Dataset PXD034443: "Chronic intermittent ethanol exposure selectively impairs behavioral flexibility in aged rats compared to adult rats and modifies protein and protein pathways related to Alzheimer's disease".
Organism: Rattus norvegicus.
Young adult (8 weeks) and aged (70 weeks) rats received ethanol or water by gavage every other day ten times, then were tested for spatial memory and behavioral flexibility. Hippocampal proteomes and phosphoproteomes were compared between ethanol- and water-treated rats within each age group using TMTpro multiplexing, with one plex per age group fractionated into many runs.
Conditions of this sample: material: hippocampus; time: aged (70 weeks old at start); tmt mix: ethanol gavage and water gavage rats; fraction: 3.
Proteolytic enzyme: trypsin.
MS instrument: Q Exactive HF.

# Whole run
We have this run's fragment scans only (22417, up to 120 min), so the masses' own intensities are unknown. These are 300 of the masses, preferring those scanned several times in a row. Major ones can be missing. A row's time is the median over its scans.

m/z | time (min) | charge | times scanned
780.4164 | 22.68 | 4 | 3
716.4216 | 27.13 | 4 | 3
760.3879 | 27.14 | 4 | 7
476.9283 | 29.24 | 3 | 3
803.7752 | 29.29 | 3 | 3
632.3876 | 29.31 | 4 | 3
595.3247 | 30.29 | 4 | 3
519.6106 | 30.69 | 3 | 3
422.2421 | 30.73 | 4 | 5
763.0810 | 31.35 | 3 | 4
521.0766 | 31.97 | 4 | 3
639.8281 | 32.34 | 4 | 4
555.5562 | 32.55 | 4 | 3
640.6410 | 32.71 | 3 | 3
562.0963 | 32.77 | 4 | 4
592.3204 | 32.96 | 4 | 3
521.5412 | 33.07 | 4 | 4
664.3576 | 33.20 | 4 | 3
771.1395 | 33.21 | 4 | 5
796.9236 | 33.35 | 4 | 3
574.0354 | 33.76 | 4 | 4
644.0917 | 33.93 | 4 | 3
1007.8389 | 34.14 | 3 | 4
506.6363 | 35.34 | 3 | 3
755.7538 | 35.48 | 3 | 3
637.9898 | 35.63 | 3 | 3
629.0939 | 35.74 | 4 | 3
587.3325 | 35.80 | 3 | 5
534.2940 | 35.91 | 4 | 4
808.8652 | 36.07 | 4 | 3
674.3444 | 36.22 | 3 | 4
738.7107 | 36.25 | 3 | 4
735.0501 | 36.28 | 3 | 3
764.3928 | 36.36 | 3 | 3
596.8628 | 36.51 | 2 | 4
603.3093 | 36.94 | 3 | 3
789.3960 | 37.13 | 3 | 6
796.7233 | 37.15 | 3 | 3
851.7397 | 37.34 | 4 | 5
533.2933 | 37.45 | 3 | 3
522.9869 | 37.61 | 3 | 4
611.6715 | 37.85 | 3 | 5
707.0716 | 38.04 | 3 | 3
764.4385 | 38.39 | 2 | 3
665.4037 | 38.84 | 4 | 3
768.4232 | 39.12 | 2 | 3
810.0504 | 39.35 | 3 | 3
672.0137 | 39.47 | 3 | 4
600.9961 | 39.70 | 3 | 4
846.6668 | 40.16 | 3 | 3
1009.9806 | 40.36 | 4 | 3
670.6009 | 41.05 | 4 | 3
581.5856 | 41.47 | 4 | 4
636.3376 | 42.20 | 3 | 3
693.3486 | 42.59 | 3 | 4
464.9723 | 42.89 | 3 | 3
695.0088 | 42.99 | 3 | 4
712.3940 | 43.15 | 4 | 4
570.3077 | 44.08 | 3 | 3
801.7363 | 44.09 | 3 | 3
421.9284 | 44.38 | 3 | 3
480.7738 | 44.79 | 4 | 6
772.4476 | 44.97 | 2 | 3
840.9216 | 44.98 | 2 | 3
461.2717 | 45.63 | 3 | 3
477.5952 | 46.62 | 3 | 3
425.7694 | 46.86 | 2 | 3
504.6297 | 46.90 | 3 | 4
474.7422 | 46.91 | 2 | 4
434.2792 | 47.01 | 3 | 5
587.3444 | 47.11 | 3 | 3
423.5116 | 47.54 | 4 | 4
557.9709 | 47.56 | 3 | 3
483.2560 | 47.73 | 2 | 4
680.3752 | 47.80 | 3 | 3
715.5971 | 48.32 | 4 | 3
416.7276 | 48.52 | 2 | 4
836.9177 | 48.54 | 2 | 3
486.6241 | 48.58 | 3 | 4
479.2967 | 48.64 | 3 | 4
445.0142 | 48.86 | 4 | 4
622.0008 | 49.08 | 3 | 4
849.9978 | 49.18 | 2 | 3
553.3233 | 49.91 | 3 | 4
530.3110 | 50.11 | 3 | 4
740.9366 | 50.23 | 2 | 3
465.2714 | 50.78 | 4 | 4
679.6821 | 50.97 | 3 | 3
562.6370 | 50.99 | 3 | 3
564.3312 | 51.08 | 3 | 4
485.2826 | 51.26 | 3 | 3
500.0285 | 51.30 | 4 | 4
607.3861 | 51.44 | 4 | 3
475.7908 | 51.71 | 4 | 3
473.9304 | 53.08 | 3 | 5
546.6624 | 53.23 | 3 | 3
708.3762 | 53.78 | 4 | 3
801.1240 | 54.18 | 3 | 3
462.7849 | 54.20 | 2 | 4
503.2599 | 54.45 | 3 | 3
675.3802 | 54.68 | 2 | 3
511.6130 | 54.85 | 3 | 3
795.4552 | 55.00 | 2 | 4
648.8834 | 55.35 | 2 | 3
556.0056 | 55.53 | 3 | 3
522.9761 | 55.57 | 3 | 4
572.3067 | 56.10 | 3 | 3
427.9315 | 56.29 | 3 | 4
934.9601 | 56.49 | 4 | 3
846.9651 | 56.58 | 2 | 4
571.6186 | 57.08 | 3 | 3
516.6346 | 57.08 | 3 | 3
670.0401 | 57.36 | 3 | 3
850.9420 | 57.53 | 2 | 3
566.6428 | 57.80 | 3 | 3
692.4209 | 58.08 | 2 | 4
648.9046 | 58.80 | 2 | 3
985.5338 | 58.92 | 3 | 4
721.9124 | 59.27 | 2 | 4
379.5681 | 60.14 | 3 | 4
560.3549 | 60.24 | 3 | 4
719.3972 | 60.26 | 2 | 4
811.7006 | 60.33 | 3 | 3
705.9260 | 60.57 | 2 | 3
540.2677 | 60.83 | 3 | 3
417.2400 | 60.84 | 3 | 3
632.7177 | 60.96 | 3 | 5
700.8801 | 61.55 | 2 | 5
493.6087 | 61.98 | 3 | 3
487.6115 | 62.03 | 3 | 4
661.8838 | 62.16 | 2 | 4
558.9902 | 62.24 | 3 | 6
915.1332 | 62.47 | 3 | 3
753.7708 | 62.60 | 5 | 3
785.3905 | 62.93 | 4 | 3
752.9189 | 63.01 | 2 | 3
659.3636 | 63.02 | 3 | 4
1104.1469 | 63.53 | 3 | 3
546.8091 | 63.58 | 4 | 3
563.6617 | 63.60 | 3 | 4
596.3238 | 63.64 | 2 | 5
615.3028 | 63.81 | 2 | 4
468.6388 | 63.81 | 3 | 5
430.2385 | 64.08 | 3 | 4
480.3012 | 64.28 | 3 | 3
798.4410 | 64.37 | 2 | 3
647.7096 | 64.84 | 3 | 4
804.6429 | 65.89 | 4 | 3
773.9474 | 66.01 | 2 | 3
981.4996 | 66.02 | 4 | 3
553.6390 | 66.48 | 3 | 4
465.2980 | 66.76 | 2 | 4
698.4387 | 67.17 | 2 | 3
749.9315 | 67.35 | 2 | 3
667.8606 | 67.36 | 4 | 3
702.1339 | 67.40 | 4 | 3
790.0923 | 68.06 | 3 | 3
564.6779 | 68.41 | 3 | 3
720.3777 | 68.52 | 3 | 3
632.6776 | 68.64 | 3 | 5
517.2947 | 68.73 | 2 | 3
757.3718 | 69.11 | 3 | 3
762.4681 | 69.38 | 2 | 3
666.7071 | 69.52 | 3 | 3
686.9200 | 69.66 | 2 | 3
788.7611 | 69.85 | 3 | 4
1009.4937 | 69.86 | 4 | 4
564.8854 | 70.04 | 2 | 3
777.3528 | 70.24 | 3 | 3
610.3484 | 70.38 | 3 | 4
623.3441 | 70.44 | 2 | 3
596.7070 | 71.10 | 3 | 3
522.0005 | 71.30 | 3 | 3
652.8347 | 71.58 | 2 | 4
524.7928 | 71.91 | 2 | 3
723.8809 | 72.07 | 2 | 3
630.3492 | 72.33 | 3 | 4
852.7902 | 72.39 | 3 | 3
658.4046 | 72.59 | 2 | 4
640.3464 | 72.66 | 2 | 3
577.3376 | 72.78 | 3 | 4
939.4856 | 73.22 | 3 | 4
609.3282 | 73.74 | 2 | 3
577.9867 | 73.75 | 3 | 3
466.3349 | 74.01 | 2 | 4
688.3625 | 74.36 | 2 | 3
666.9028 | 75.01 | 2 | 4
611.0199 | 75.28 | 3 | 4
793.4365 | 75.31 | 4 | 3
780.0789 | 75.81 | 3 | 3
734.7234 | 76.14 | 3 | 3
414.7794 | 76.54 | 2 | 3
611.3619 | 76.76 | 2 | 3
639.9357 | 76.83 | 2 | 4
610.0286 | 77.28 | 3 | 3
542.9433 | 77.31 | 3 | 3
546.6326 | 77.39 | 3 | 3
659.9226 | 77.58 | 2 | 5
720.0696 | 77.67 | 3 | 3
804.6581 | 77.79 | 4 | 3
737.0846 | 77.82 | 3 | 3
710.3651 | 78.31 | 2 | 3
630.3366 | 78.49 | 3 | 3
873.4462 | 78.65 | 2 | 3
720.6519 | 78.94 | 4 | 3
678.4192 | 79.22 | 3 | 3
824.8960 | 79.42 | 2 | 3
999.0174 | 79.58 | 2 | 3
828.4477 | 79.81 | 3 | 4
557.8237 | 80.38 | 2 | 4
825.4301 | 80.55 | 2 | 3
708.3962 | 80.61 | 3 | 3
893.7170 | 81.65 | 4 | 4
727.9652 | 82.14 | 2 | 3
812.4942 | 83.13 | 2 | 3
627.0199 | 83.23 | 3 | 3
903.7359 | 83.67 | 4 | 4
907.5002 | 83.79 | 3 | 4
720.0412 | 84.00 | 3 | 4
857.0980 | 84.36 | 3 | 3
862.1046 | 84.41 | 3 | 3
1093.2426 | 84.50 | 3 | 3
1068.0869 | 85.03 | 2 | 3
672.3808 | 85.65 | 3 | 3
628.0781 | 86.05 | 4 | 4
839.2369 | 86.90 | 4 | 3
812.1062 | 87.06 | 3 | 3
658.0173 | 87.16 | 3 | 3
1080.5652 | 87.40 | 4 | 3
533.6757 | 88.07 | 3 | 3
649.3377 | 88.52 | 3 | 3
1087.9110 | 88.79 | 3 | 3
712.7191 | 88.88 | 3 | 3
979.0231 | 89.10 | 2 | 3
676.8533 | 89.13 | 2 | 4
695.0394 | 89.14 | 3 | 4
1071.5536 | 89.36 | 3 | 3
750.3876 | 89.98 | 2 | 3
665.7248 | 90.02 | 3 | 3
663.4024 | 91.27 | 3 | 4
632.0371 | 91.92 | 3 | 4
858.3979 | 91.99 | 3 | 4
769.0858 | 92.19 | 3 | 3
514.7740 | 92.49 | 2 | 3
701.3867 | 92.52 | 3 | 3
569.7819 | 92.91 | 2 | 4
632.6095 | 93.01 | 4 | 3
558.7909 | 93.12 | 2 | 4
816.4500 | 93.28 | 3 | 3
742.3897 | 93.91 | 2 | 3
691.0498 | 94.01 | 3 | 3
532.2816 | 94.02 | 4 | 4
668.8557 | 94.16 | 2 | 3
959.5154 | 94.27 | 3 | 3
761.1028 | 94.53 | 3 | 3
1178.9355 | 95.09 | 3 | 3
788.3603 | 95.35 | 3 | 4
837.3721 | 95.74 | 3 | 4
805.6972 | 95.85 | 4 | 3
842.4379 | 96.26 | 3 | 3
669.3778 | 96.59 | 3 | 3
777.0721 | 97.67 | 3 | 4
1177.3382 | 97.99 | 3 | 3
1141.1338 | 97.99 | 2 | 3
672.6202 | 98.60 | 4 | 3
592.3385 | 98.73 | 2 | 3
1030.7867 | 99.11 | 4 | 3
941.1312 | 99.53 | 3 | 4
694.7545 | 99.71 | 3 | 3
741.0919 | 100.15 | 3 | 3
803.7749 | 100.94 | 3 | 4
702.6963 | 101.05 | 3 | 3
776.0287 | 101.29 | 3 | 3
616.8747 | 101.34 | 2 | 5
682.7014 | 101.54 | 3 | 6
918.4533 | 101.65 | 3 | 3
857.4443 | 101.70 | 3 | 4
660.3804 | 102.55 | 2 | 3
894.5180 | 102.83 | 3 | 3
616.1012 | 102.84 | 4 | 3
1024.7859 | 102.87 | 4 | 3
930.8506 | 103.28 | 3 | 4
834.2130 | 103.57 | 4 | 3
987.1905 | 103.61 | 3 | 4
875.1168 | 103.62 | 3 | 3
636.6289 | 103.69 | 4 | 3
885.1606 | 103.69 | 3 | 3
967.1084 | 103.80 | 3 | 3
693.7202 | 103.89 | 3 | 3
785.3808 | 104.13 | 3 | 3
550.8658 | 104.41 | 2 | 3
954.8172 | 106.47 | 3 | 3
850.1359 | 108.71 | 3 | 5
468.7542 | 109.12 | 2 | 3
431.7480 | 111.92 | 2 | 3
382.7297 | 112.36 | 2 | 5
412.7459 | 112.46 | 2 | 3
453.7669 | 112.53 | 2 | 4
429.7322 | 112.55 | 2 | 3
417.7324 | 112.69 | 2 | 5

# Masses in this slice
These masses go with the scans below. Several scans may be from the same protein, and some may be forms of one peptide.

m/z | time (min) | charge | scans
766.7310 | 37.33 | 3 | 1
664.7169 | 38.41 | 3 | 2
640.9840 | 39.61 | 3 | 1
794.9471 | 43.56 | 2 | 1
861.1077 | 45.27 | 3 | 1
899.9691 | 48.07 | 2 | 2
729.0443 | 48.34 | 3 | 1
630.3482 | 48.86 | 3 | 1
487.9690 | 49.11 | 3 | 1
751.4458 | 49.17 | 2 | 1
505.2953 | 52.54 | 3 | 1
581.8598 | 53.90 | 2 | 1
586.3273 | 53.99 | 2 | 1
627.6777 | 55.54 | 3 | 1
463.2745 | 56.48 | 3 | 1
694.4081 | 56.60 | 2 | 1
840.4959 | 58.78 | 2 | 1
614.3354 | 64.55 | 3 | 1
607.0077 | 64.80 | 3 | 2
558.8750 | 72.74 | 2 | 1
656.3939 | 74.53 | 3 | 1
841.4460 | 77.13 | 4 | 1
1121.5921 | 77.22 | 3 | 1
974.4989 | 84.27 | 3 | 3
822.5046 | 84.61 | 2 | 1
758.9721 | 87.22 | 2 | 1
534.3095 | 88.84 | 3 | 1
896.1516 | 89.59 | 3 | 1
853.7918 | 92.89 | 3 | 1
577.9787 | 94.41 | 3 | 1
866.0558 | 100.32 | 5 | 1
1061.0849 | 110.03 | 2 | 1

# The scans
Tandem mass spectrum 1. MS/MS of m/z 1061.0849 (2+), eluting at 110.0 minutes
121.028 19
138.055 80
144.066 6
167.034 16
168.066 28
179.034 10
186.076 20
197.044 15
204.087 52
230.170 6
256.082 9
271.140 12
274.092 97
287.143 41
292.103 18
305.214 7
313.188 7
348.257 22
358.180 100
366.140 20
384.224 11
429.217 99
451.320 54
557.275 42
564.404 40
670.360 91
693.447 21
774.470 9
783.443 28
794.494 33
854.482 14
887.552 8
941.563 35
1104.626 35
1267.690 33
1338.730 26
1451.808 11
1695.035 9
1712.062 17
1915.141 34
Interpreted peaks: 451.320 [y(1)], 564.404 [y(2)], 693.447 [y(3)], 794.494 [y(4)], 941.563 [y(5)], 1104.626 [y(6)], 1267.690 [y(7)], 1338.730 [y(8)], 1451.808 [y(9)], 287.143 [b(2)], 358.180 [b(3)], 429.217 [b(4)], 557.275 [b(5)], 670.360 [b(6)], 783.443 [b(7)], 854.482 [b(8)], 271.140 [int. AAQ], 313.188 [int. AQL], 384.224 [int. IAAQ], 305.214 [intact tag]
What it could be:
1) [Acetyl]-MIAAQLLAYYFTELK[TMTpro] 99%
Protein: Hexokinase-1 (Hk1, P05708)

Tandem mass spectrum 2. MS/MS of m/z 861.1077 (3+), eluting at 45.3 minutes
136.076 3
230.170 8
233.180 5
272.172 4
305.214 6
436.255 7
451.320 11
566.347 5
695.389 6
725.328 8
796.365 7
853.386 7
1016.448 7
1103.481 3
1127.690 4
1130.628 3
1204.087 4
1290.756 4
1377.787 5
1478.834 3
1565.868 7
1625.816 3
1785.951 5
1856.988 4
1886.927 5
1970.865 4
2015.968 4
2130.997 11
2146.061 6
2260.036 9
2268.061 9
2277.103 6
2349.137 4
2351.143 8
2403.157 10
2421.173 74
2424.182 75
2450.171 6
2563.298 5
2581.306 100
Interpreted peaks: 451.320 [y(1)], 566.347 [y(2)], 695.389 [y(3)], 1127.690 [y(4)], 1290.756 [y(5)], 1377.787 [y(6)], 1478.834 [y(7)], 1565.868 [y(8)], 1785.951 [y(10)], 1856.988 [y(11)], 2146.061 [y(13)], 436.255 [b(1)], 725.328 [b(3)], 796.365 [b(4)], 853.386 [b(5)], 1016.448 [b(6)], 1103.481 [b(7)], 1886.927 [b(11)], 2015.968 [b(12)], 2130.997 [b(13)], 2581.306 [parent], 136.076 [imm. Y], 305.214 [intact tag]
What it could be:
1) [TMTpro]-MC[Carbamidomethyl]EAGYSTSYK[TMTpro]EDK[TMTpro] 99%
Protein: Cathepsin B (Ctsb, P00787)

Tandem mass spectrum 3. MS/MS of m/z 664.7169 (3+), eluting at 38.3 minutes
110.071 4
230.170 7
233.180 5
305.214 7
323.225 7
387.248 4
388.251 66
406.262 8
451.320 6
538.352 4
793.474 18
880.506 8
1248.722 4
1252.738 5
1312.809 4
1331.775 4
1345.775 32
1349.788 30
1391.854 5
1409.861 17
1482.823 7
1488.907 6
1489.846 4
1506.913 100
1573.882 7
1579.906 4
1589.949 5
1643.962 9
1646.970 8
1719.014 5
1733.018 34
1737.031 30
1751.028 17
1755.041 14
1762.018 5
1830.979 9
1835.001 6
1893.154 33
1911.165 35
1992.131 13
Interpreted peaks: no assignments
What it could be: unknown

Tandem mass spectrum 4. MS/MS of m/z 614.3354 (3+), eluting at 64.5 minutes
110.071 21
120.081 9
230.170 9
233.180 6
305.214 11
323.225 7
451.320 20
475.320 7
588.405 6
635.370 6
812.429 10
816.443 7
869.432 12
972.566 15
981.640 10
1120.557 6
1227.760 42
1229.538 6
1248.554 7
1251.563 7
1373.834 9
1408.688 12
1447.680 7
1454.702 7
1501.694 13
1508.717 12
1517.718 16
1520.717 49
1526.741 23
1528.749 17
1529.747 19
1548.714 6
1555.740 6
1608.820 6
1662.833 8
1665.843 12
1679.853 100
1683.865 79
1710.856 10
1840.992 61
Interpreted peaks: no assignments
What it could be: no peptide assigned

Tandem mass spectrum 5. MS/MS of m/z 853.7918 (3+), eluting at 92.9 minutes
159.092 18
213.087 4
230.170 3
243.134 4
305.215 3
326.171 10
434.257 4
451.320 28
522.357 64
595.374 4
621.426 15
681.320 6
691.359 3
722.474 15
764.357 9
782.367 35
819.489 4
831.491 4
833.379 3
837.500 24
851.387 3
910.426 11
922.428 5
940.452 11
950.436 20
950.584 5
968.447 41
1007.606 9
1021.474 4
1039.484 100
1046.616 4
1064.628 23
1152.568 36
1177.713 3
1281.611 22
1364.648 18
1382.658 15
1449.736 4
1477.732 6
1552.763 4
Interpreted peaks: 451.320 [y(1)], 522.357 [y(2)], 621.426 [y(3)], 722.474 [y(4)], 837.500 [y(5)], 950.584 [y(6)], 1007.606 [y(7)], 1064.628 [y(8)], 1177.713 [y(9)], 434.257 [b(1)], 681.320 [b(3)], 782.367 [b(4)], 968.447 [b(5)], 1039.484 [b(6)], 1152.568 [b(7)], 1281.611 [b(8)], 1382.658 [b(9)], 1552.763 [b(11)], 819.489 [y(5)-H2O], 1046.616 [y(8)-H2O], 764.357 [b(4)-H2O], 950.436 [b(5)-H2O], 1021.474 [b(6)-H2O], 1364.648 [b(9)-H2O], 1477.732 [b(10)-H2O], 940.452 [a(5)], 243.134 [int. LE], 159.092 [imm. W], 305.215 [intact tag]
What it could be:
1) [TMTpro]-ESC[Carbamidomethyl]TWALETLGGLDTVAK[TMTpro] 99%
Protein: ARFGEF family member 3 (Arfgef3, A0A8I5ZMK5)

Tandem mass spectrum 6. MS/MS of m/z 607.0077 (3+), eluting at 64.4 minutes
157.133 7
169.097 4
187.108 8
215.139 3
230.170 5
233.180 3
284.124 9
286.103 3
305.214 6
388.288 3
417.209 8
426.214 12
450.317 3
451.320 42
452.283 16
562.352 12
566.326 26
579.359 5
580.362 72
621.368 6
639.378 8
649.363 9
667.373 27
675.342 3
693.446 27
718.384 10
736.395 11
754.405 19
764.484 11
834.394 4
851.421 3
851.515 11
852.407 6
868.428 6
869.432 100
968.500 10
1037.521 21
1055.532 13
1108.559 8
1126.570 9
Interpreted peaks: 451.320 [y(1)], 580.362 [y(2)], 693.446 [y(3)], 764.484 [y(4)], 851.515 [y(5)], 452.283 [b(1)], 566.326 [b(2)], 667.373 [b(3)], 754.405 [b(4)], 869.432 [b(5)], 968.500 [b(6)], 1055.532 [b(7)], 1126.570 [b(8)], 562.352 [y(2)-H2O], 649.363 [b(3)-H2O], 736.395 [b(4)-H2O], 851.421 [b(5)-H2O], 852.407 [b(5)-NH3], 1037.521 [b(7)-H2O], 1108.559 [b(8)-H2O], 639.378 [a(3)], 169.097 [int. VS-H2O], 187.108 [int. VS], 305.214 [intact tag]
What it could be:
1) [TMTpro]-FNTSDVSAIEK[TMTpro] 99%
Protein: Hexokinase-1 (Hk1, P05708)

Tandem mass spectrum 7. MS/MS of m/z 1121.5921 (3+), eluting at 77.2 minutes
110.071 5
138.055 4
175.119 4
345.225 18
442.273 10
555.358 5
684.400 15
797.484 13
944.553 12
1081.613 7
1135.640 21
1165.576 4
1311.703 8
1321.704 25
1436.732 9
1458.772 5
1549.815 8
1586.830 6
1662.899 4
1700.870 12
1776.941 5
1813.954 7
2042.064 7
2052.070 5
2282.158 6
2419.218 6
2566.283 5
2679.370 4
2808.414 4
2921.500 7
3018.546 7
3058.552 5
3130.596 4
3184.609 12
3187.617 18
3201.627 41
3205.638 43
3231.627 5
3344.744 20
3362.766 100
Interpreted peaks: 175.119 [y(1)], 345.225 [y(3)], 1135.640 [y(7)], 1321.704 [y(9)], 1436.732 [y(10)], 1549.815 [y(11)], 1662.899 [y(12)], 1776.941 [y(13)], 2052.070 [y(15)], 2282.158 [y(17)], 2419.218 [y(18)], 2566.283 [y(19)], 2679.370 [y(20)], 2808.414 [y(21)], 2921.500 [y(22)], 442.273 [b(1)], 555.358 [b(2)], 684.400 [b(3)], 797.484 [b(4)], 944.553 [b(5)], 1081.613 [b(6)], 1311.703 [b(8)], 1458.772 [b(9)], 1586.830 [b(10)], 1700.870 [b(11)], 1813.954 [b(12)], 2042.064 [b(14)], 3018.546 [b(20)], 3362.766 [parent], 110.071 [imm. H]
What it could be:
1) [TMTpro]-HLEIFHTEFQNLLDADK[TMTpro]NEDLGR 99%
Protein: Cullin-1 (Cul1, A0A8I5Y0H0)

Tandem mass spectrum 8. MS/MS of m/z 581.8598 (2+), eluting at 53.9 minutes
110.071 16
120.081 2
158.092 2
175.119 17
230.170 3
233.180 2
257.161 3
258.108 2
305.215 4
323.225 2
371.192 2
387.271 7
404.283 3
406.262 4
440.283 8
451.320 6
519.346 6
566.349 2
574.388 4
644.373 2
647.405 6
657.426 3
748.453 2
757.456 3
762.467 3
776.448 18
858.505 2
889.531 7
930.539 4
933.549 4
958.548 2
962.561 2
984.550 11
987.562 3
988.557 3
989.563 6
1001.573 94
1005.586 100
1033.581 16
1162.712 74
Interpreted peaks: 175.119 [y(1)], 387.271 [y(3)], 644.373 [y(5)], 757.456 [y(6)], 406.262 [b(1)], 519.346 [b(2)], 647.405 [b(3)], 776.448 [b(4)], 889.531 [b(5)], 158.092 [y(1)-NH3], 257.161 [y(2)-NH3], 748.453 [a(4)], 1162.712 [parent], 305.215 [intact tag]
What it could be:
1) [TMTpro]-TIQELVR 99%
Protein: ARFGEF family member 3 (Arfgef3, A0A8I5ZMK5)

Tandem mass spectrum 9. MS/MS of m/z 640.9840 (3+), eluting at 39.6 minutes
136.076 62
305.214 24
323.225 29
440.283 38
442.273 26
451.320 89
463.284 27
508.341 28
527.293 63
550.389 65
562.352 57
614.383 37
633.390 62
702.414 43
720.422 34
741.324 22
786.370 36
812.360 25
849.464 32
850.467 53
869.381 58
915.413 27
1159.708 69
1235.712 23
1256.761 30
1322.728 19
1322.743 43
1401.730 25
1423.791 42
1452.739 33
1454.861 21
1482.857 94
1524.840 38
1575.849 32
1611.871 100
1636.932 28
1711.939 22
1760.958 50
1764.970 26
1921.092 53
Interpreted peaks: 451.320 [y(1)], 614.383 [y(2)], 741.324 [b(3)], 812.360 [b(4)], 869.381 [b(5)], 136.076 [imm. Y], 305.214 [intact tag]
What it could be:
1) [TMTpro]-M[Oxidation]C[Carbamidomethyl]EAGYSTSYK[TMTpro] 99%
Protein: Cathepsin B (Ctsb, P00787)
Likely also present: [TMTpro]-ASVASEVSTTSSTSK[TMTpro]PPTGR [z=4] - 463.284 [b(2)], 527.293 [y(5)], 562.352 [b(3)], 633.390 [b(4)], 720.422 [b(5)], 849.464 [b(6)]

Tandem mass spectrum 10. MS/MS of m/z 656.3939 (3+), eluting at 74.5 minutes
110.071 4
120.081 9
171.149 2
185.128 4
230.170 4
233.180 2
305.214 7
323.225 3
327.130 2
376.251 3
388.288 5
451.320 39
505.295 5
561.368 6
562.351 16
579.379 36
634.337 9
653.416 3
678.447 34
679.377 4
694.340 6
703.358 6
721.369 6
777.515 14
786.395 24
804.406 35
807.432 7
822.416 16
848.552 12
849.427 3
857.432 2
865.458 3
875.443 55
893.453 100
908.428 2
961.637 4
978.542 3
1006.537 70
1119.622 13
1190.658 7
Interpreted peaks: 451.320 [y(1)], 579.379 [y(2)], 678.447 [y(3)], 777.515 [y(4)], 848.552 [y(5)], 961.637 [y(6)], 376.251 [b(1)], 505.295 [b(2)], 634.337 [b(3)], 721.369 [b(4)], 822.416 [b(5)], 893.453 [b(6)], 1006.537 [b(7)], 1119.622 [b(8)], 1190.658 [b(9)], 561.368 [y(2)-H2O], 562.351 [y(2)-NH3], 703.358 [b(4)-H2O], 804.406 [b(5)-H2O], 875.443 [b(6)-H2O], 865.458 [a(6)], 978.542 [a(7)], 185.128 [int. AI], 305.214 [intact tag]
What it could be:
1) [TMTpro]-AEESTAIIAVVQK[TMTpro] 99%
Protein: Rho GTPase activating protein 6 (Arhgap6, A0A8I6AAE4)

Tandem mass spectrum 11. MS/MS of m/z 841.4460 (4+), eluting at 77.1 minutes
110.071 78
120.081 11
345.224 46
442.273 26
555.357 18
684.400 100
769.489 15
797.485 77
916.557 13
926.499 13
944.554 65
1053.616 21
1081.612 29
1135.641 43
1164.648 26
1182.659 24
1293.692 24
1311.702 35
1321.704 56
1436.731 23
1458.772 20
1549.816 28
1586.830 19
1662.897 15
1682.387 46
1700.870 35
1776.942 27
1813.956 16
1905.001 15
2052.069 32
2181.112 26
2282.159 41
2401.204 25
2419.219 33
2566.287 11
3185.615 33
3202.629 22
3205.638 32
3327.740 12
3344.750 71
Same neutral mass as scan 7, in a different charge state and at about the same time. Shared peaks include that scan's y(10), y(11), y(12), y(13), y(15), y(17), y(18) and y(19).
Interpreted peaks: 345.224 [y(3)], 1135.641 [y(7)], 1321.704 [y(9)], 1436.731 [y(10)], 1549.816 [y(11)], 1662.897 [y(12)], 1776.942 [y(13)], 1905.001 [y(14)], 2052.069 [y(15)], 2181.112 [y(16)], 2282.159 [y(17)], 2419.219 [y(18)], 2566.287 [y(19)], 442.273 [b(1)], 555.357 [b(2)], 684.400 [b(3)], 797.485 [b(4)], 944.554 [b(5)], 1081.612 [b(6)], 1182.659 [b(7)], 1311.702 [b(8)], 1458.772 [b(9)], 1586.830 [b(10)], 1700.870 [b(11)], 1813.956 [b(12)], 2401.204 [y(18)-H2O], 1164.648 [b(7)-H2O], 1293.692 [b(8)-H2O], 769.489 [a(4)], 916.557 [a(5)], 1053.616 [a(6)], 110.071 [imm. H], 120.081 [imm. F]
What it could be:
1) [TMTpro]-HLEIFHTEFQNLLDADK[TMTpro]NEDLGR 99%
Protein: Cullin-1 (Cul1, A0A8I5Y0H0)

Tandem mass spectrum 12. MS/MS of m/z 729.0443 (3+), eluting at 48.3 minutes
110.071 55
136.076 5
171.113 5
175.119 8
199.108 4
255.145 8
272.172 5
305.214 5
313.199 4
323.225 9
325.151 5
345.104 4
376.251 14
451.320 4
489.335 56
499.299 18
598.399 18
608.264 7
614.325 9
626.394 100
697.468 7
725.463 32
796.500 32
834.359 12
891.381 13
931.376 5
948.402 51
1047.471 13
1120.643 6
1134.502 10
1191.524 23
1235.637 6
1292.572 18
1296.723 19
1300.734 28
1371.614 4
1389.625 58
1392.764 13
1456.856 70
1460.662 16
Interpreted peaks: 175.119 [y(1)], 608.264 [y(4)], 834.359 [y(6)], 891.381 [y(7)], 948.402 [y(8)], 1047.471 [y(9)], 1134.502 [y(10)], 1191.524 [y(11)], 1292.572 [y(12)], 1389.625 [y(13)], 1460.662 [y(14)], 376.251 [b(1)], 489.335 [b(2)], 626.394 [b(3)], 725.463 [b(4)], 796.500 [b(5)], 931.376 [y(8)-NH3], 1371.614 [y(13)-H2O], 1120.643 [b(9)-H2O], 598.399 [a(3)], 697.468 [a(4)], 171.113 [int. VA], 199.108 [int. PT], 110.071 [imm. H], 305.214 [intact tag]
What it could be:
1) [TMTpro]-ALHVAPTGSVGGPEC[Carbamidomethyl]C[Carbamidomethyl]LR 99%
Protein: Autophagy related 2A (Atg2a, A0A8I6A310)

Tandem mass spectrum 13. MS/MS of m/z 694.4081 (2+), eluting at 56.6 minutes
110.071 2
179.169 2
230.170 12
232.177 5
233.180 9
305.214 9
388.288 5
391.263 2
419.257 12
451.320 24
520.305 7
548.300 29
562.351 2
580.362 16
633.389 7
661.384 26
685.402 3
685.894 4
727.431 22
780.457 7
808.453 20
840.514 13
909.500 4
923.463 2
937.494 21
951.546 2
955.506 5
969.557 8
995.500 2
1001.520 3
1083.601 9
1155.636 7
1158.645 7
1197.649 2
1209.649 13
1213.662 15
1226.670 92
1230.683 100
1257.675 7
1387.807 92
Interpreted peaks: 451.320 [y(1)], 580.362 [y(2)], 727.431 [y(3)], 840.514 [y(4)], 548.300 [b(3)], 661.384 [b(4)], 808.453 [b(5)], 937.494 [b(6)], 562.351 [y(2)-H2O], 520.305 [a(3)], 633.389 [a(4)], 780.457 [a(5)], 909.500 [a(6)], 685.402 [parent-H2O 2+], 685.894 [parent-NH3 2+], 1387.807 [parent], 305.214 [intact tag]
What it could be:
1) [TMTpro]-AGDLFEK[TMTpro] 99%
Protein: Intraflagellar transport protein 172 homolog (Ift172, Q9JKU3)

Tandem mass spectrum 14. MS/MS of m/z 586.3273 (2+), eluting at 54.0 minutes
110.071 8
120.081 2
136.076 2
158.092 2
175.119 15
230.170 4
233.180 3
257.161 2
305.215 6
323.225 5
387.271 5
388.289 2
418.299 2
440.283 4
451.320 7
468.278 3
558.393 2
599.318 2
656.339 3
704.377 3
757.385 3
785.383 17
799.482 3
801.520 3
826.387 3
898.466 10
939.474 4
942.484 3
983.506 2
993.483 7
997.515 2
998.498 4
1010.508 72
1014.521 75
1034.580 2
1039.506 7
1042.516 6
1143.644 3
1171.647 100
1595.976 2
Interpreted peaks: 175.119 [y(1)], 387.271 [y(3)], 704.377 [y(6)], 468.278 [b(1)], 599.318 [b(2)], 656.339 [b(3)], 785.383 [b(4)], 898.466 [b(5)], 158.092 [y(1)-NH3], 257.161 [y(2)-NH3], 440.283 [a(1)], 757.385 [a(4)], 1171.647 [parent], 136.076 [imm. Y], 305.215 [intact tag]
What it could be:
1) [TMTpro]-YMGELVR 99%
Protein: Hexokinase-1 (Hk1, P05708) (or a close relative)

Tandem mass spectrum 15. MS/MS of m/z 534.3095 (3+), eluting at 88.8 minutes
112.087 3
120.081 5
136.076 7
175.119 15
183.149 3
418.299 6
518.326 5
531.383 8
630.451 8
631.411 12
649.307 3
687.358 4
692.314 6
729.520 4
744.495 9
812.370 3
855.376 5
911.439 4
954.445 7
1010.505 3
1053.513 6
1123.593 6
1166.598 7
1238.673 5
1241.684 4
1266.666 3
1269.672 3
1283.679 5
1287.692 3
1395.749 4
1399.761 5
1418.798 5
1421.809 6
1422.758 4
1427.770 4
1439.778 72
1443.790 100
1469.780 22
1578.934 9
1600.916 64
Interpreted peaks: no assignments
What it could be: no confident match

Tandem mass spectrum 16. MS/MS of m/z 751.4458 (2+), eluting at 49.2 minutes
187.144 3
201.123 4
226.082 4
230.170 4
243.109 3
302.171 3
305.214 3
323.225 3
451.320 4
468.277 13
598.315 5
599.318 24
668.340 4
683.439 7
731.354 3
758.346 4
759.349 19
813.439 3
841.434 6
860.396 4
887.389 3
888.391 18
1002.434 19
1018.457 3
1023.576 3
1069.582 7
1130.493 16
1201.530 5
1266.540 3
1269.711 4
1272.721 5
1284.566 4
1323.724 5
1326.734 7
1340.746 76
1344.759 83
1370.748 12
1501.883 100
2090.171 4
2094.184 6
Interpreted peaks: 451.320 [y(1)], 841.434 [b(5)], 813.439 [a(5)], 1501.883 [parent], 305.214 [intact tag]
What it could be:
1) [TMTpro]-GQISEPLK[TMTpro] + a sodium ion in place of a proton (+21.982 Da) (site open) 25%
2) something else 75%
Protein: Hexokinase-1 (Hk1, P05708), if the peptide is right

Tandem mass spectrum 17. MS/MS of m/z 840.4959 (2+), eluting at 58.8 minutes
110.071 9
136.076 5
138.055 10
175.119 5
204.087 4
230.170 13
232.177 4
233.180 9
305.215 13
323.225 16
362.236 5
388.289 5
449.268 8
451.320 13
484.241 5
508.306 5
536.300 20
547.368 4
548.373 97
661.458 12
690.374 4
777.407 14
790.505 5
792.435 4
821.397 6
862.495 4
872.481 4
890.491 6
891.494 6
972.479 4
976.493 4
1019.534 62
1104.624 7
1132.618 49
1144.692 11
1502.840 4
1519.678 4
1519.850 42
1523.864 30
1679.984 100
Interpreted peaks: 451.320 [y(1)], 548.373 [y(2)], 661.458 [y(3)], 790.505 [y(4)], 1144.692 [y(8)], 362.236 [b(1)], 449.268 [b(2)], 536.300 [b(3)], 690.374 [b(5)], 777.407 [b(6)], 890.491 [b(7)], 1019.534 [b(8)], 1132.618 [b(9)], 872.481 [b(7)-H2O], 508.306 [a(3)], 862.495 [a(7)], 1104.624 [a(9)], 1679.984 [parent], 484.241 [int. PGSLE], 305.215 [intact tag], 891.494 [b(7) iso1]
What it could be:
1) [TMTpro]-GSSPGSLEIPK[TMTpro] 99%
Protein: Ral GTPase-activating protein subunit alpha-1 (Ralgapa1, O55007)

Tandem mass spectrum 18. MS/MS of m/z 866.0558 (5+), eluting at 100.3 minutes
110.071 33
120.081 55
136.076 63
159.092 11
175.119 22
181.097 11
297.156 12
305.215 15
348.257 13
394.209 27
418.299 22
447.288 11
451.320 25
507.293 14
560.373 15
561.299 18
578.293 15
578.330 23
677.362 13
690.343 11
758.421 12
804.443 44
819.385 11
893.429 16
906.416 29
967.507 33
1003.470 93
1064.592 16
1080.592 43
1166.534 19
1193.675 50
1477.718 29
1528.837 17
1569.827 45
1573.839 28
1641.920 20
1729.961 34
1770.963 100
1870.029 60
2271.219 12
Interpreted peaks: 175.119 [y(1)], 561.299 [y(5)], 690.343 [y(6)], 819.385 [y(7)], 906.416 [y(8)], 1003.470 [y(9)], 1166.534 [y(10)], 1477.718 [y(13)], 447.288 [b(2)], 560.373 [b(3)], 804.443 [b(5)], 967.507 [b(6)], 1080.592 [b(7)], 1193.675 [b(8)], 1528.837 [b(11)], 1641.920 [b(12)], 1770.963 [b(13)], 1870.029 [b(14)], 348.257 [a(1)], 297.156 [int. PAQ], 394.209 [int. PPAQ], 507.293 [int. PPAQL], 578.293 [int. PTHLE], 578.330 [int. PPAQLA], 677.362 [int. PTHLEV], 110.071 [imm. H], 120.081 [imm. F], 136.076 [imm. Y], 305.215 [intact tag]
What it could be:
1) [TMTpro]-AAIEDYLLPTHLEVPSFAPPAQLAPTIYPSEEGVTER 99%
Protein: Autophagy related 2A (Atg2a, A0A8I6A310)

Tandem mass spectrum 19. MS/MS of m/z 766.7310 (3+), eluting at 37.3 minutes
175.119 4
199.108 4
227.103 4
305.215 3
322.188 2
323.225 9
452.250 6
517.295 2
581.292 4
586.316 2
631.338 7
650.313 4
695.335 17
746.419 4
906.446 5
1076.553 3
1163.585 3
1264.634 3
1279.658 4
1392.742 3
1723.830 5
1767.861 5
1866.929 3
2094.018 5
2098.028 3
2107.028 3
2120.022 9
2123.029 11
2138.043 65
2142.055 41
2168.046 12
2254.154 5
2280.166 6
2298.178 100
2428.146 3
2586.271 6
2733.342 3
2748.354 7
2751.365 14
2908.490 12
Interpreted peaks: 175.119 [y(1)], 746.419 [y(8)], 906.446 [y(9)], 1076.553 [y(11)], 1163.585 [y(12)], 1264.634 [y(13)], 1723.830 [y(18)], 1279.658 [b(11)], 1392.742 [b(12)], 1767.861 [b(16)], 1866.929 [b(17)], 2107.028 [b(20)-NH3], 2298.178 [parent], 305.215 [intact tag]
What it could be:
1) [TMTpro]-GGRPTSSSTSGLC[Carbamidomethyl]GTGVLGSR 90%
Protein: Proline-rich coiled-coil 2B (Prrc2b, D3ZZ51)

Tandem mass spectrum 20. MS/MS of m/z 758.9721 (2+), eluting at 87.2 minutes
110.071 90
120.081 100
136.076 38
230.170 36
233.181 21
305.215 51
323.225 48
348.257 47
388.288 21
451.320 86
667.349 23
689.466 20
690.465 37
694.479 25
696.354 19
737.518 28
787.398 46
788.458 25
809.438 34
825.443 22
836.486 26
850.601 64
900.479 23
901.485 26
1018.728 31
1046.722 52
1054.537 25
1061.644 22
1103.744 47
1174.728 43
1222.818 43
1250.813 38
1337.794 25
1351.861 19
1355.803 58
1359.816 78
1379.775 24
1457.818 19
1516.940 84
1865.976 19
Interpreted peaks: 667.349 [y(6)], 737.518 [b(1)], 850.601 [b(2)], 1046.722 [b(4)], 1103.744 [b(5)], 1250.813 [b(6)], 1351.861 [b(7)], 1018.728 [a(4)], 1222.818 [a(6)], 1516.940 [parent], 120.081 [imm. F], 305.215 [intact tag]
What it could be:
1) [TMTpro]-K[TMTpro]LPVGFTF 99%
Protein: Hexokinase-1 (Hk1, P05708)

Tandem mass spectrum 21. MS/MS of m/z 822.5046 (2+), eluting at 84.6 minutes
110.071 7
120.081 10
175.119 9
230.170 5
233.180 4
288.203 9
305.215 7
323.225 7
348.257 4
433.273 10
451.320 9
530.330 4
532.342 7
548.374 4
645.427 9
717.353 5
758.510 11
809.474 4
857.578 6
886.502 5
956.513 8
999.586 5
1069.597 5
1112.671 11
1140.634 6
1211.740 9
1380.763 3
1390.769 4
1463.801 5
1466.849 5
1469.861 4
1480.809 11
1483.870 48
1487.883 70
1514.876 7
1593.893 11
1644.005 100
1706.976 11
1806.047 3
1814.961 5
Interpreted peaks: 175.119 [y(1)], 288.203 [y(2)], 530.330 [y(4)], 886.502 [y(7)], 999.586 [y(8)], 1112.671 [y(9)], 1211.740 [y(10)], 433.273 [b(1)], 532.342 [b(2)], 645.427 [b(3)], 758.510 [b(4)], 857.578 [b(5)], 1644.005 [parent], 305.215 [intact tag]
What it could be:
1) [TMTpro]-QVLIVQELEIR 99%
Protein: Autophagy related 2A (Atg2a, A0A8I6A310)

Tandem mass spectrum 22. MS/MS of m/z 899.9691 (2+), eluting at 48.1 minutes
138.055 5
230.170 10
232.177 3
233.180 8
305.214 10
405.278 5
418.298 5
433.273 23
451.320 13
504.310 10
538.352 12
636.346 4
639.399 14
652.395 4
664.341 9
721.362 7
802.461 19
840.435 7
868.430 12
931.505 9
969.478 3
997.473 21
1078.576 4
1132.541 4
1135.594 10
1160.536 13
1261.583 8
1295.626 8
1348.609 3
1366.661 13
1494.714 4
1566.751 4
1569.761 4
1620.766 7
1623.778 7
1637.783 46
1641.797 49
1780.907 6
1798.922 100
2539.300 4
Interpreted peaks: 451.320 [y(1)], 538.352 [y(2)], 639.399 [y(3)], 802.461 [y(4)], 931.505 [y(5)], 1078.576 [y(6)], 1135.594 [y(7)], 1295.626 [y(8)], 1366.661 [y(9)], 433.273 [b(1)], 504.310 [b(2)], 664.341 [b(3)], 721.362 [b(4)], 868.430 [b(5)], 997.473 [b(6)], 1160.536 [b(7)], 1261.583 [b(8)], 1348.609 [b(9)], 405.278 [a(1)], 636.346 [a(3)], 840.435 [a(5)], 969.478 [a(6)], 1132.541 [a(7)], 1798.922 [parent], 305.214 [intact tag]
What it could be:
1) [TMTpro]-QAC[Carbamidomethyl]GFEYTSK[TMTpro] 99%
Protein: Cullin-1 (Cul1, A0A8I5Y0H0)

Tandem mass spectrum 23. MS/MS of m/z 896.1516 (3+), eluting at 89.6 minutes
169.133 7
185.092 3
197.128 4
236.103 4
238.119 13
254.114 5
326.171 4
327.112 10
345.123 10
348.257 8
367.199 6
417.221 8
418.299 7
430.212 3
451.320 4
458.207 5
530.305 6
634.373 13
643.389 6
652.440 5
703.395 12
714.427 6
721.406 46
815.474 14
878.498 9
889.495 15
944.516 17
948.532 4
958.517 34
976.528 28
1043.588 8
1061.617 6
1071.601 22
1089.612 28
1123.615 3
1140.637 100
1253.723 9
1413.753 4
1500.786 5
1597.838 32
Interpreted peaks: 417.221 [y(3)], 530.305 [y(4)], 643.389 [y(5)], 714.427 [y(6)], 815.474 [y(7)], 944.516 [y(8)], 1043.588 [y(9)], 1140.637 [y(10)], 1253.723 [y(11)], 1413.753 [y(12)], 1500.786 [y(13)], 1597.838 [y(14)], 418.299 [b(1)], 634.373 [b(3)], 721.406 [b(4)], 889.495 [b(6)], 976.528 [b(7)], 1089.612 [b(8)], 1123.615 [y(10)-NH3], 703.395 [b(4)-H2O], 958.517 [b(7)-H2O], 1071.601 [b(8)-H2O], 948.532 [a(7)], 1061.617 [a(8)], 169.133 [int. PV-CO], 185.092 [int. SP], 197.128 [int. PV], 326.171 [int. PVE], 327.112 [int. PSC[Carbamidomethyl]-H2O], 345.123 [int. PSC[Carbamidomethyl]], 458.207 [int. LPSC[Carbamidomethyl]]
What it could be:
1) [TMTpro]-LSESPASLPSC[Carbamidomethyl]LPVETALINQR 99%
Protein: Autophagy related 2A (Atg2a, A0A8I6A310)

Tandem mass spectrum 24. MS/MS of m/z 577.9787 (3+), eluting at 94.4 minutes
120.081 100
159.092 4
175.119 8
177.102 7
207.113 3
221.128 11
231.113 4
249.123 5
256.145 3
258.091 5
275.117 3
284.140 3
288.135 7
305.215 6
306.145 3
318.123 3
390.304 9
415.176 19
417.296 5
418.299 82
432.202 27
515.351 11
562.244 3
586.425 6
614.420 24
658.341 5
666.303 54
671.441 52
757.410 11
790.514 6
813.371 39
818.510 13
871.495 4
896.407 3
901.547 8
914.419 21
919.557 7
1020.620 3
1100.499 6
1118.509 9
Interpreted peaks: 175.119 [y(1)], 432.202 [y(3)], 666.303 [y(5)], 813.371 [y(6)], 914.419 [y(7)], 1118.509 [y(9)], 418.299 [b(1)], 515.351 [b(2)], 614.420 [b(3)], 671.441 [b(4)], 818.510 [b(5)], 919.557 [b(6)], 318.123 [y(2)-NH3], 415.176 [y(3)-NH3], 562.244 [y(4)-NH3], 896.407 [y(7)-H2O], 1100.499 [y(9)-H2O], 901.547 [b(6)-H2O], 390.304 [a(1)], 586.425 [a(3)], 790.514 [a(5)], 221.128 [int. FT-CO], 231.113 [int. FT-H2O], 249.123 [int. FT], 258.091 [int. PC[Carbamidomethyl]], 288.135 [int. GFT-H2O], 306.145 [int. GFT], 120.081 [imm. F], 305.215 [intact tag]
What it could be:
1) [TMTpro]-LPVGFTFSFPC[Carbamidomethyl]R 99%
Protein: Hexokinase-1 (Hk1, P05708)

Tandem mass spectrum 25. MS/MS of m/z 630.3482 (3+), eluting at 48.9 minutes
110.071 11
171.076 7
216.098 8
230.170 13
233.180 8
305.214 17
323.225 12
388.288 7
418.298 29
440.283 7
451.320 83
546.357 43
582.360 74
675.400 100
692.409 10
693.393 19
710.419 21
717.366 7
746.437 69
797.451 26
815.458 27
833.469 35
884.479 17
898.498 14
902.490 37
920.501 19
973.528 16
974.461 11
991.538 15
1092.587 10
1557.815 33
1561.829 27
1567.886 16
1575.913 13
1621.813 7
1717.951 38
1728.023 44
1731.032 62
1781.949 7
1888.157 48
Interpreted peaks: 451.320 [y(1)], 582.360 [y(2)], 710.419 [y(3)], 797.451 [y(4)], 898.498 [y(5)], 418.298 [b(1)], 546.357 [b(2)], 675.400 [b(3)], 746.437 [b(4)], 833.469 [b(5)], 920.501 [b(6)], 991.538 [b(7)], 1092.587 [b(8)], 692.409 [y(3)-H2O], 693.393 [y(3)-NH3], 815.458 [b(5)-H2O], 902.490 [b(6)-H2O], 973.528 [b(7)-H2O], 216.098 [int. SQ], 305.214 [intact tag]
What it could be:
1) [TMTpro]-LQEASSATSQMK[TMTpro] 99%
Protein: Proline-rich coiled-coil 2B (Prrc2b, D3ZZ51)

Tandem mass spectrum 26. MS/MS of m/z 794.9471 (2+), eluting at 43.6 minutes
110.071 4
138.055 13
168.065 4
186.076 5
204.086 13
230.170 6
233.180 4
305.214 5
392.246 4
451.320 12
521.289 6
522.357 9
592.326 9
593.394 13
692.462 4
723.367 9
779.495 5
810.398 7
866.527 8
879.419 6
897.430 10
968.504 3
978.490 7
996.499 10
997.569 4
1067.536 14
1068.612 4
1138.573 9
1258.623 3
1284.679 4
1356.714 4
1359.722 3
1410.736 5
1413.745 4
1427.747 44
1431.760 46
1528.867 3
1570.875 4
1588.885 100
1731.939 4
Interpreted peaks: 451.320 [y(1)], 522.357 [y(2)], 593.394 [y(3)], 692.462 [y(4)], 779.495 [y(5)], 866.527 [y(6)], 997.569 [y(7)], 1068.612 [y(8)], 392.246 [b(1)], 521.289 [b(2)], 592.326 [b(3)], 723.367 [b(4)], 810.398 [b(5)], 897.430 [b(6)], 996.499 [b(7)], 1067.536 [b(8)], 1138.573 [b(9)], 879.419 [b(6)-H2O], 978.490 [b(7)-H2O], 968.504 [a(7)], 1588.885 [parent], 305.214 [intact tag]
What it could be:
1) [TMTpro]-SEAMSSVAAK[TMTpro] 99%
Protein: NMDA receptor synaptonuclear signaling and neuronal migration factor (Nsmf, Q9EPI6)

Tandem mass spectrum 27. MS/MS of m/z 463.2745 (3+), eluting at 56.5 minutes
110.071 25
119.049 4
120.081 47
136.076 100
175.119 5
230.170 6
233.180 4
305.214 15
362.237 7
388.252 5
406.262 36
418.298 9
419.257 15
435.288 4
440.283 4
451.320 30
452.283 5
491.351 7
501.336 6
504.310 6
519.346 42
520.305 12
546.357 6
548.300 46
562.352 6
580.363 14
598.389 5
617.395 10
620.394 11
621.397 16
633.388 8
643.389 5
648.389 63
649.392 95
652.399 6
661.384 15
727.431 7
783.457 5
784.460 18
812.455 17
The same neutral mass as scan 13, at another charge and at about the same time. Shared peaks include that scan's b(3), b(4), y(1), y(2) and y(3).
Interpreted peaks: 451.320 [y(1)], 580.363 [y(2)], 727.431 [y(3)], 548.300 [b(3)], 661.384 [b(4)], 562.352 [y(2)-H2O], 520.305 [a(3)], 633.388 [a(4)], 120.081 [imm. F], 305.214 [intact tag]
What it could be:
1) [TMTpro]-AGDLFEK[TMTpro] 95%
Protein: Intraflagellar transport protein 172 homolog (Ift172, Q9JKU3)

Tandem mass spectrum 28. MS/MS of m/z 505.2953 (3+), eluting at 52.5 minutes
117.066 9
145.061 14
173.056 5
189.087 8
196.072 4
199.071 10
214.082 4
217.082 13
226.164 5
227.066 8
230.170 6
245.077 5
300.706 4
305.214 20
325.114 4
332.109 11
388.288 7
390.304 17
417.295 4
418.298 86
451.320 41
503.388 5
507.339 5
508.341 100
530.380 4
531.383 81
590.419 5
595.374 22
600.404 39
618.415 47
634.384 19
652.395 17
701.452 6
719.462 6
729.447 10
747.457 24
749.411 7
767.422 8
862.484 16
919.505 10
Interpreted peaks: 451.320 [y(1)], 226.164 [y(1) 2+], 508.341 [y(2)], 595.374 [y(3)], 652.395 [y(4)], 767.422 [y(5)], 418.298 [b(1)], 531.383 [b(2)], 618.415 [b(3)], 747.457 [b(4)], 862.484 [b(5)], 919.505 [b(6)], 634.384 [y(4)-H2O], 749.411 [y(5)-H2O], 600.404 [b(3)-H2O], 729.447 [b(4)-H2O], 390.304 [a(1)], 503.388 [a(2)], 590.419 [a(3)], 719.462 [a(4)], 117.066 [int. GS-CO], 145.061 [int. GS], 173.056 [int. DG], 189.087 [int. SE-CO], 199.071 [int. SE-H2O], 217.082 [int. SE], 227.066 [int. ED-H2O], 245.077 [int. ED], 332.109 [int. SED], 305.214 [intact tag]
What it could be:
1) [TMTpro]-LLSEDGSGK[TMTpro] 99%
Protein: Hexokinase-1 (Hk1, P05708)

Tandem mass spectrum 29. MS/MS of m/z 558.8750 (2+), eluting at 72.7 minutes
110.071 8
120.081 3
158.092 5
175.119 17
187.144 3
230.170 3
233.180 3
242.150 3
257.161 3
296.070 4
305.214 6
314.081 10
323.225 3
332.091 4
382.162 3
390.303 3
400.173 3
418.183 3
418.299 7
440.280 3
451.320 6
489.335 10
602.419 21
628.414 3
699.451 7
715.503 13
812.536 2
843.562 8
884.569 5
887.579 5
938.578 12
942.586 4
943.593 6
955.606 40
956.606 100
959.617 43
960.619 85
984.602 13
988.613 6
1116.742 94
Interpreted peaks: 175.119 [y(1)], 628.414 [y(5)], 699.451 [y(6)], 418.299 [b(1)], 489.335 [b(2)], 602.419 [b(3)], 715.503 [b(4)], 843.562 [b(5)], 158.092 [y(1)-NH3], 257.161 [y(2)-NH3], 390.303 [a(1)], 1116.742 [parent], 305.214 [intact tag]
What it could be:
1) [TMTpro]-LALLQVR 99%
Protein: Hexokinase-1 (Hk1, P05708) (or a close relative)

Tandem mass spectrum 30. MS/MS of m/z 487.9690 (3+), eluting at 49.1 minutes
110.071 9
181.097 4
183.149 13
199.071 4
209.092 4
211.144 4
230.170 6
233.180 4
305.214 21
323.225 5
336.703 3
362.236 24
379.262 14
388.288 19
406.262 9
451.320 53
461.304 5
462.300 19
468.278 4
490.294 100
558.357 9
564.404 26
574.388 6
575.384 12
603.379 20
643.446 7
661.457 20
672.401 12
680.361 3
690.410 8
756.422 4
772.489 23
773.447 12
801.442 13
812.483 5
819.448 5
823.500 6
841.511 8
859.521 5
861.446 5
Interpreted peaks: no assignments
What it could be: not identified

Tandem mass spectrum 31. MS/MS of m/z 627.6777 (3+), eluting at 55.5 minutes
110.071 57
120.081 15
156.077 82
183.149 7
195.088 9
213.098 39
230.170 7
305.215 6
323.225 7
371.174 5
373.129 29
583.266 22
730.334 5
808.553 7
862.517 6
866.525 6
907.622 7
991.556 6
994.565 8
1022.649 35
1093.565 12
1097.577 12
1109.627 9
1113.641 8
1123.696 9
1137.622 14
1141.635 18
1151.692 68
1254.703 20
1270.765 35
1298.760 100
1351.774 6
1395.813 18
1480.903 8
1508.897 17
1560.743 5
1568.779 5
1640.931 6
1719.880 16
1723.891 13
Interpreted peaks: 156.077 [y(1)], 213.098 [y(2)], 373.129 [y(3)], 583.266 [y(5)], 730.334 [y(6)], 808.553 [b(2)], 907.622 [b(3)], 1022.649 [b(4)], 1151.692 [b(5)], 1298.760 [b(6)], 1395.813 [b(7)], 1508.897 [b(8)], 195.088 [y(2)-H2O], 1123.696 [a(5)], 1270.765 [a(6)], 1480.903 [a(8)], 371.174 [int. PLC[Carbamidomethyl]], 110.071 [imm. H], 120.081 [imm. F], 305.215 [intact tag]
What it could be:
1) [TMTpro]-AK[TMTpro]VDEFPLC[Carbamidomethyl]GH 99%
Protein: Large ribosomal subunit protein uL16 (Rpl10, Q6PDV7)

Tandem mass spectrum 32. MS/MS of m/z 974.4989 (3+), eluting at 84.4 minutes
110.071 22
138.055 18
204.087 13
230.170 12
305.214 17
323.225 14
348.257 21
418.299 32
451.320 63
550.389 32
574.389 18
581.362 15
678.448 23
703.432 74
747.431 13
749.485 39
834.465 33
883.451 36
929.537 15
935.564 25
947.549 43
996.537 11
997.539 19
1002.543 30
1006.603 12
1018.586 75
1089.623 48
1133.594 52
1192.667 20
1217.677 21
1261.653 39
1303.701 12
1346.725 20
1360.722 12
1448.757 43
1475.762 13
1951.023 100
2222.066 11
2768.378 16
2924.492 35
Interpreted peaks: 418.299 [b(1)], 574.389 [b(3)], 703.432 [b(4)], 1002.543 [b(7)], 110.071 [imm. H], 305.214 [intact tag]
What it could be:
1) [TMTpro]-LGVEPSDVDC[Carbamidomethyl]VSVQHIC[Carbamidomethyl]TIVSFR 60%
2) something else 40%
Protein: Hexokinase-1 (Hk1, P05708), if the peptide is right

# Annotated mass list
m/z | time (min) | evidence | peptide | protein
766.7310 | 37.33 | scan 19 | [TMTpro]-GGRPTSSSTSGLC[Carbamidomethyl]GTGVLGSR | Prrc2b
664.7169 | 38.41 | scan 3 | unknown | -
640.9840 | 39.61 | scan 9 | [TMTpro]-M[Oxidation]C[Carbamidomethyl]EAGYSTSYK[TMTpro] | Ctsb
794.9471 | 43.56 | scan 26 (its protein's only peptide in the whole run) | [TMTpro]-SEAMSSVAAK[TMTpro] | Nsmf (rests on one peptide)
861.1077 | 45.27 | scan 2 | [TMTpro]-MC[Carbamidomethyl]EAGYSTSYK[TMTpro]EDK[TMTpro] | Ctsb
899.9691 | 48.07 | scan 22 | [TMTpro]-QAC[Carbamidomethyl]GFEYTSK[TMTpro] | Cul1
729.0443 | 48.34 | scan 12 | [TMTpro]-ALHVAPTGSVGGPEC[Carbamidomethyl]C[Carbamidomethyl]LR | Atg2a
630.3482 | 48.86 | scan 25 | [TMTpro]-LQEASSATSQMK[TMTpro] | Prrc2b
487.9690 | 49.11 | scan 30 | unknown | -
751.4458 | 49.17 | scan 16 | [TMTpro]-GQISEPLK[TMTpro] with a sodium ion in place of a proton (+21.982 Da); the site is not settled (only a guess) | Hk1, if the peptide is right
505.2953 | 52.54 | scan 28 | [TMTpro]-LLSEDGSGK[TMTpro] | Hk1
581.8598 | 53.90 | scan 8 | [TMTpro]-TIQELVR | Arfgef3
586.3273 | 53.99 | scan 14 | [TMTpro]-YMGELVR | Hk1 (or a close relative)
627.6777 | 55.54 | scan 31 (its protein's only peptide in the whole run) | [TMTpro]-AK[TMTpro]VDEFPLC[Carbamidomethyl]GH | Rpl10 (rests on one peptide)
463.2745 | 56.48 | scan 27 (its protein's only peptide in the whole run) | [TMTpro]-AGDLFEK[TMTpro] | Ift172 (rests on one peptide)
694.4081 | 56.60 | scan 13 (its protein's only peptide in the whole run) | [TMTpro]-AGDLFEK[TMTpro] | Ift172 (rests on one peptide)
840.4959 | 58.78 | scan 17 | [TMTpro]-GSSPGSLEIPK[TMTpro] | Ralgapa1
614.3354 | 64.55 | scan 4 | unknown | -
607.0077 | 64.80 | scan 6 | [TMTpro]-FNTSDVSAIEK[TMTpro] | Hk1
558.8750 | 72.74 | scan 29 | [TMTpro]-LALLQVR | Hk1 (or a close relative)
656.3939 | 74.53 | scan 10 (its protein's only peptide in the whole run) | [TMTpro]-AEESTAIIAVVQK[TMTpro] | Arhgap6 (rests on one peptide)
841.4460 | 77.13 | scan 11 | [TMTpro]-HLEIFHTEFQNLLDADK[TMTpro]NEDLGR | Cul1
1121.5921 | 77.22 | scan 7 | [TMTpro]-HLEIFHTEFQNLLDADK[TMTpro]NEDLGR | Cul1
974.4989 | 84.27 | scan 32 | [TMTpro]-LGVEPSDVDC[Carbamidomethyl]VSVQHIC[Carbamidomethyl]TIVSFR (uncertain) | Hk1, if the peptide is right
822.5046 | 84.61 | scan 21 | [TMTpro]-QVLIVQELEIR | Atg2a
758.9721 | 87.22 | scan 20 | [TMTpro]-K[TMTpro]LPVGFTF | Hk1
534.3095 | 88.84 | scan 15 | unknown | -
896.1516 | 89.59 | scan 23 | [TMTpro]-LSESPASLPSC[Carbamidomethyl]LPVETALINQR | Atg2a
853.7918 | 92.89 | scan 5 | [TMTpro]-ESC[Carbamidomethyl]TWALETLGGLDTVAK[TMTpro] | Arfgef3
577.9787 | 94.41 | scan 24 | [TMTpro]-LPVGFTFSFPC[Carbamidomethyl]R | Hk1
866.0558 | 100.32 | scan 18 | [TMTpro]-AAIEDYLLPTHLEVPSFAPPAQLAPTIYPSEEGVTER | Atg2a
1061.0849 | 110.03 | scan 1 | [Acetyl]-MIAAQLLAYYFTELK[TMTpro] | Hk1

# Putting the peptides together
- Scans 1, 6, 14, 20, 24, 28 and 29: 7 peptides of Hexokinase-1 (Hk1, P05708). These scans cover residues 1-15, 147-159, 301-307, 334-344, 795-801 and 891-899 of its 918 residues. 2 of the peptides could also come from a close relative. Scans 16 and 32 may belong here too.
- Scans 2 and 9: 2 peptides of Cathepsin B (Ctsb, P00787). These scans cover residues 210-223 of its 339 residues.
- Scans 5 and 8: 2 peptides of ARFGEF family member 3 (Arfgef3, A0A8I5ZMK5). These scans cover residues 22-39 and 1080-1086 of its 2171 residues.
- Scans 7, 11 and 22: 2 peptides of Cullin-1 (Cul1, A0A8I5Y0H0). These scans cover residues 299-321 and 494-503 of its 777 residues.
- Scans 12, 18, 21 and 23: 4 peptides of Autophagy related 2A (Atg2a, A0A8I6A310). These scans cover residues 1005-1041, 1268-1289, 1527-1537 and 1570-1587 of its 1944 residues.
- Scans 19 and 25: 2 peptides of Proline-rich coiled-coil 2B (Prrc2b, D3ZZ51). These scans cover residues 1102-1122 and 2212-2223 of its 2240 residues.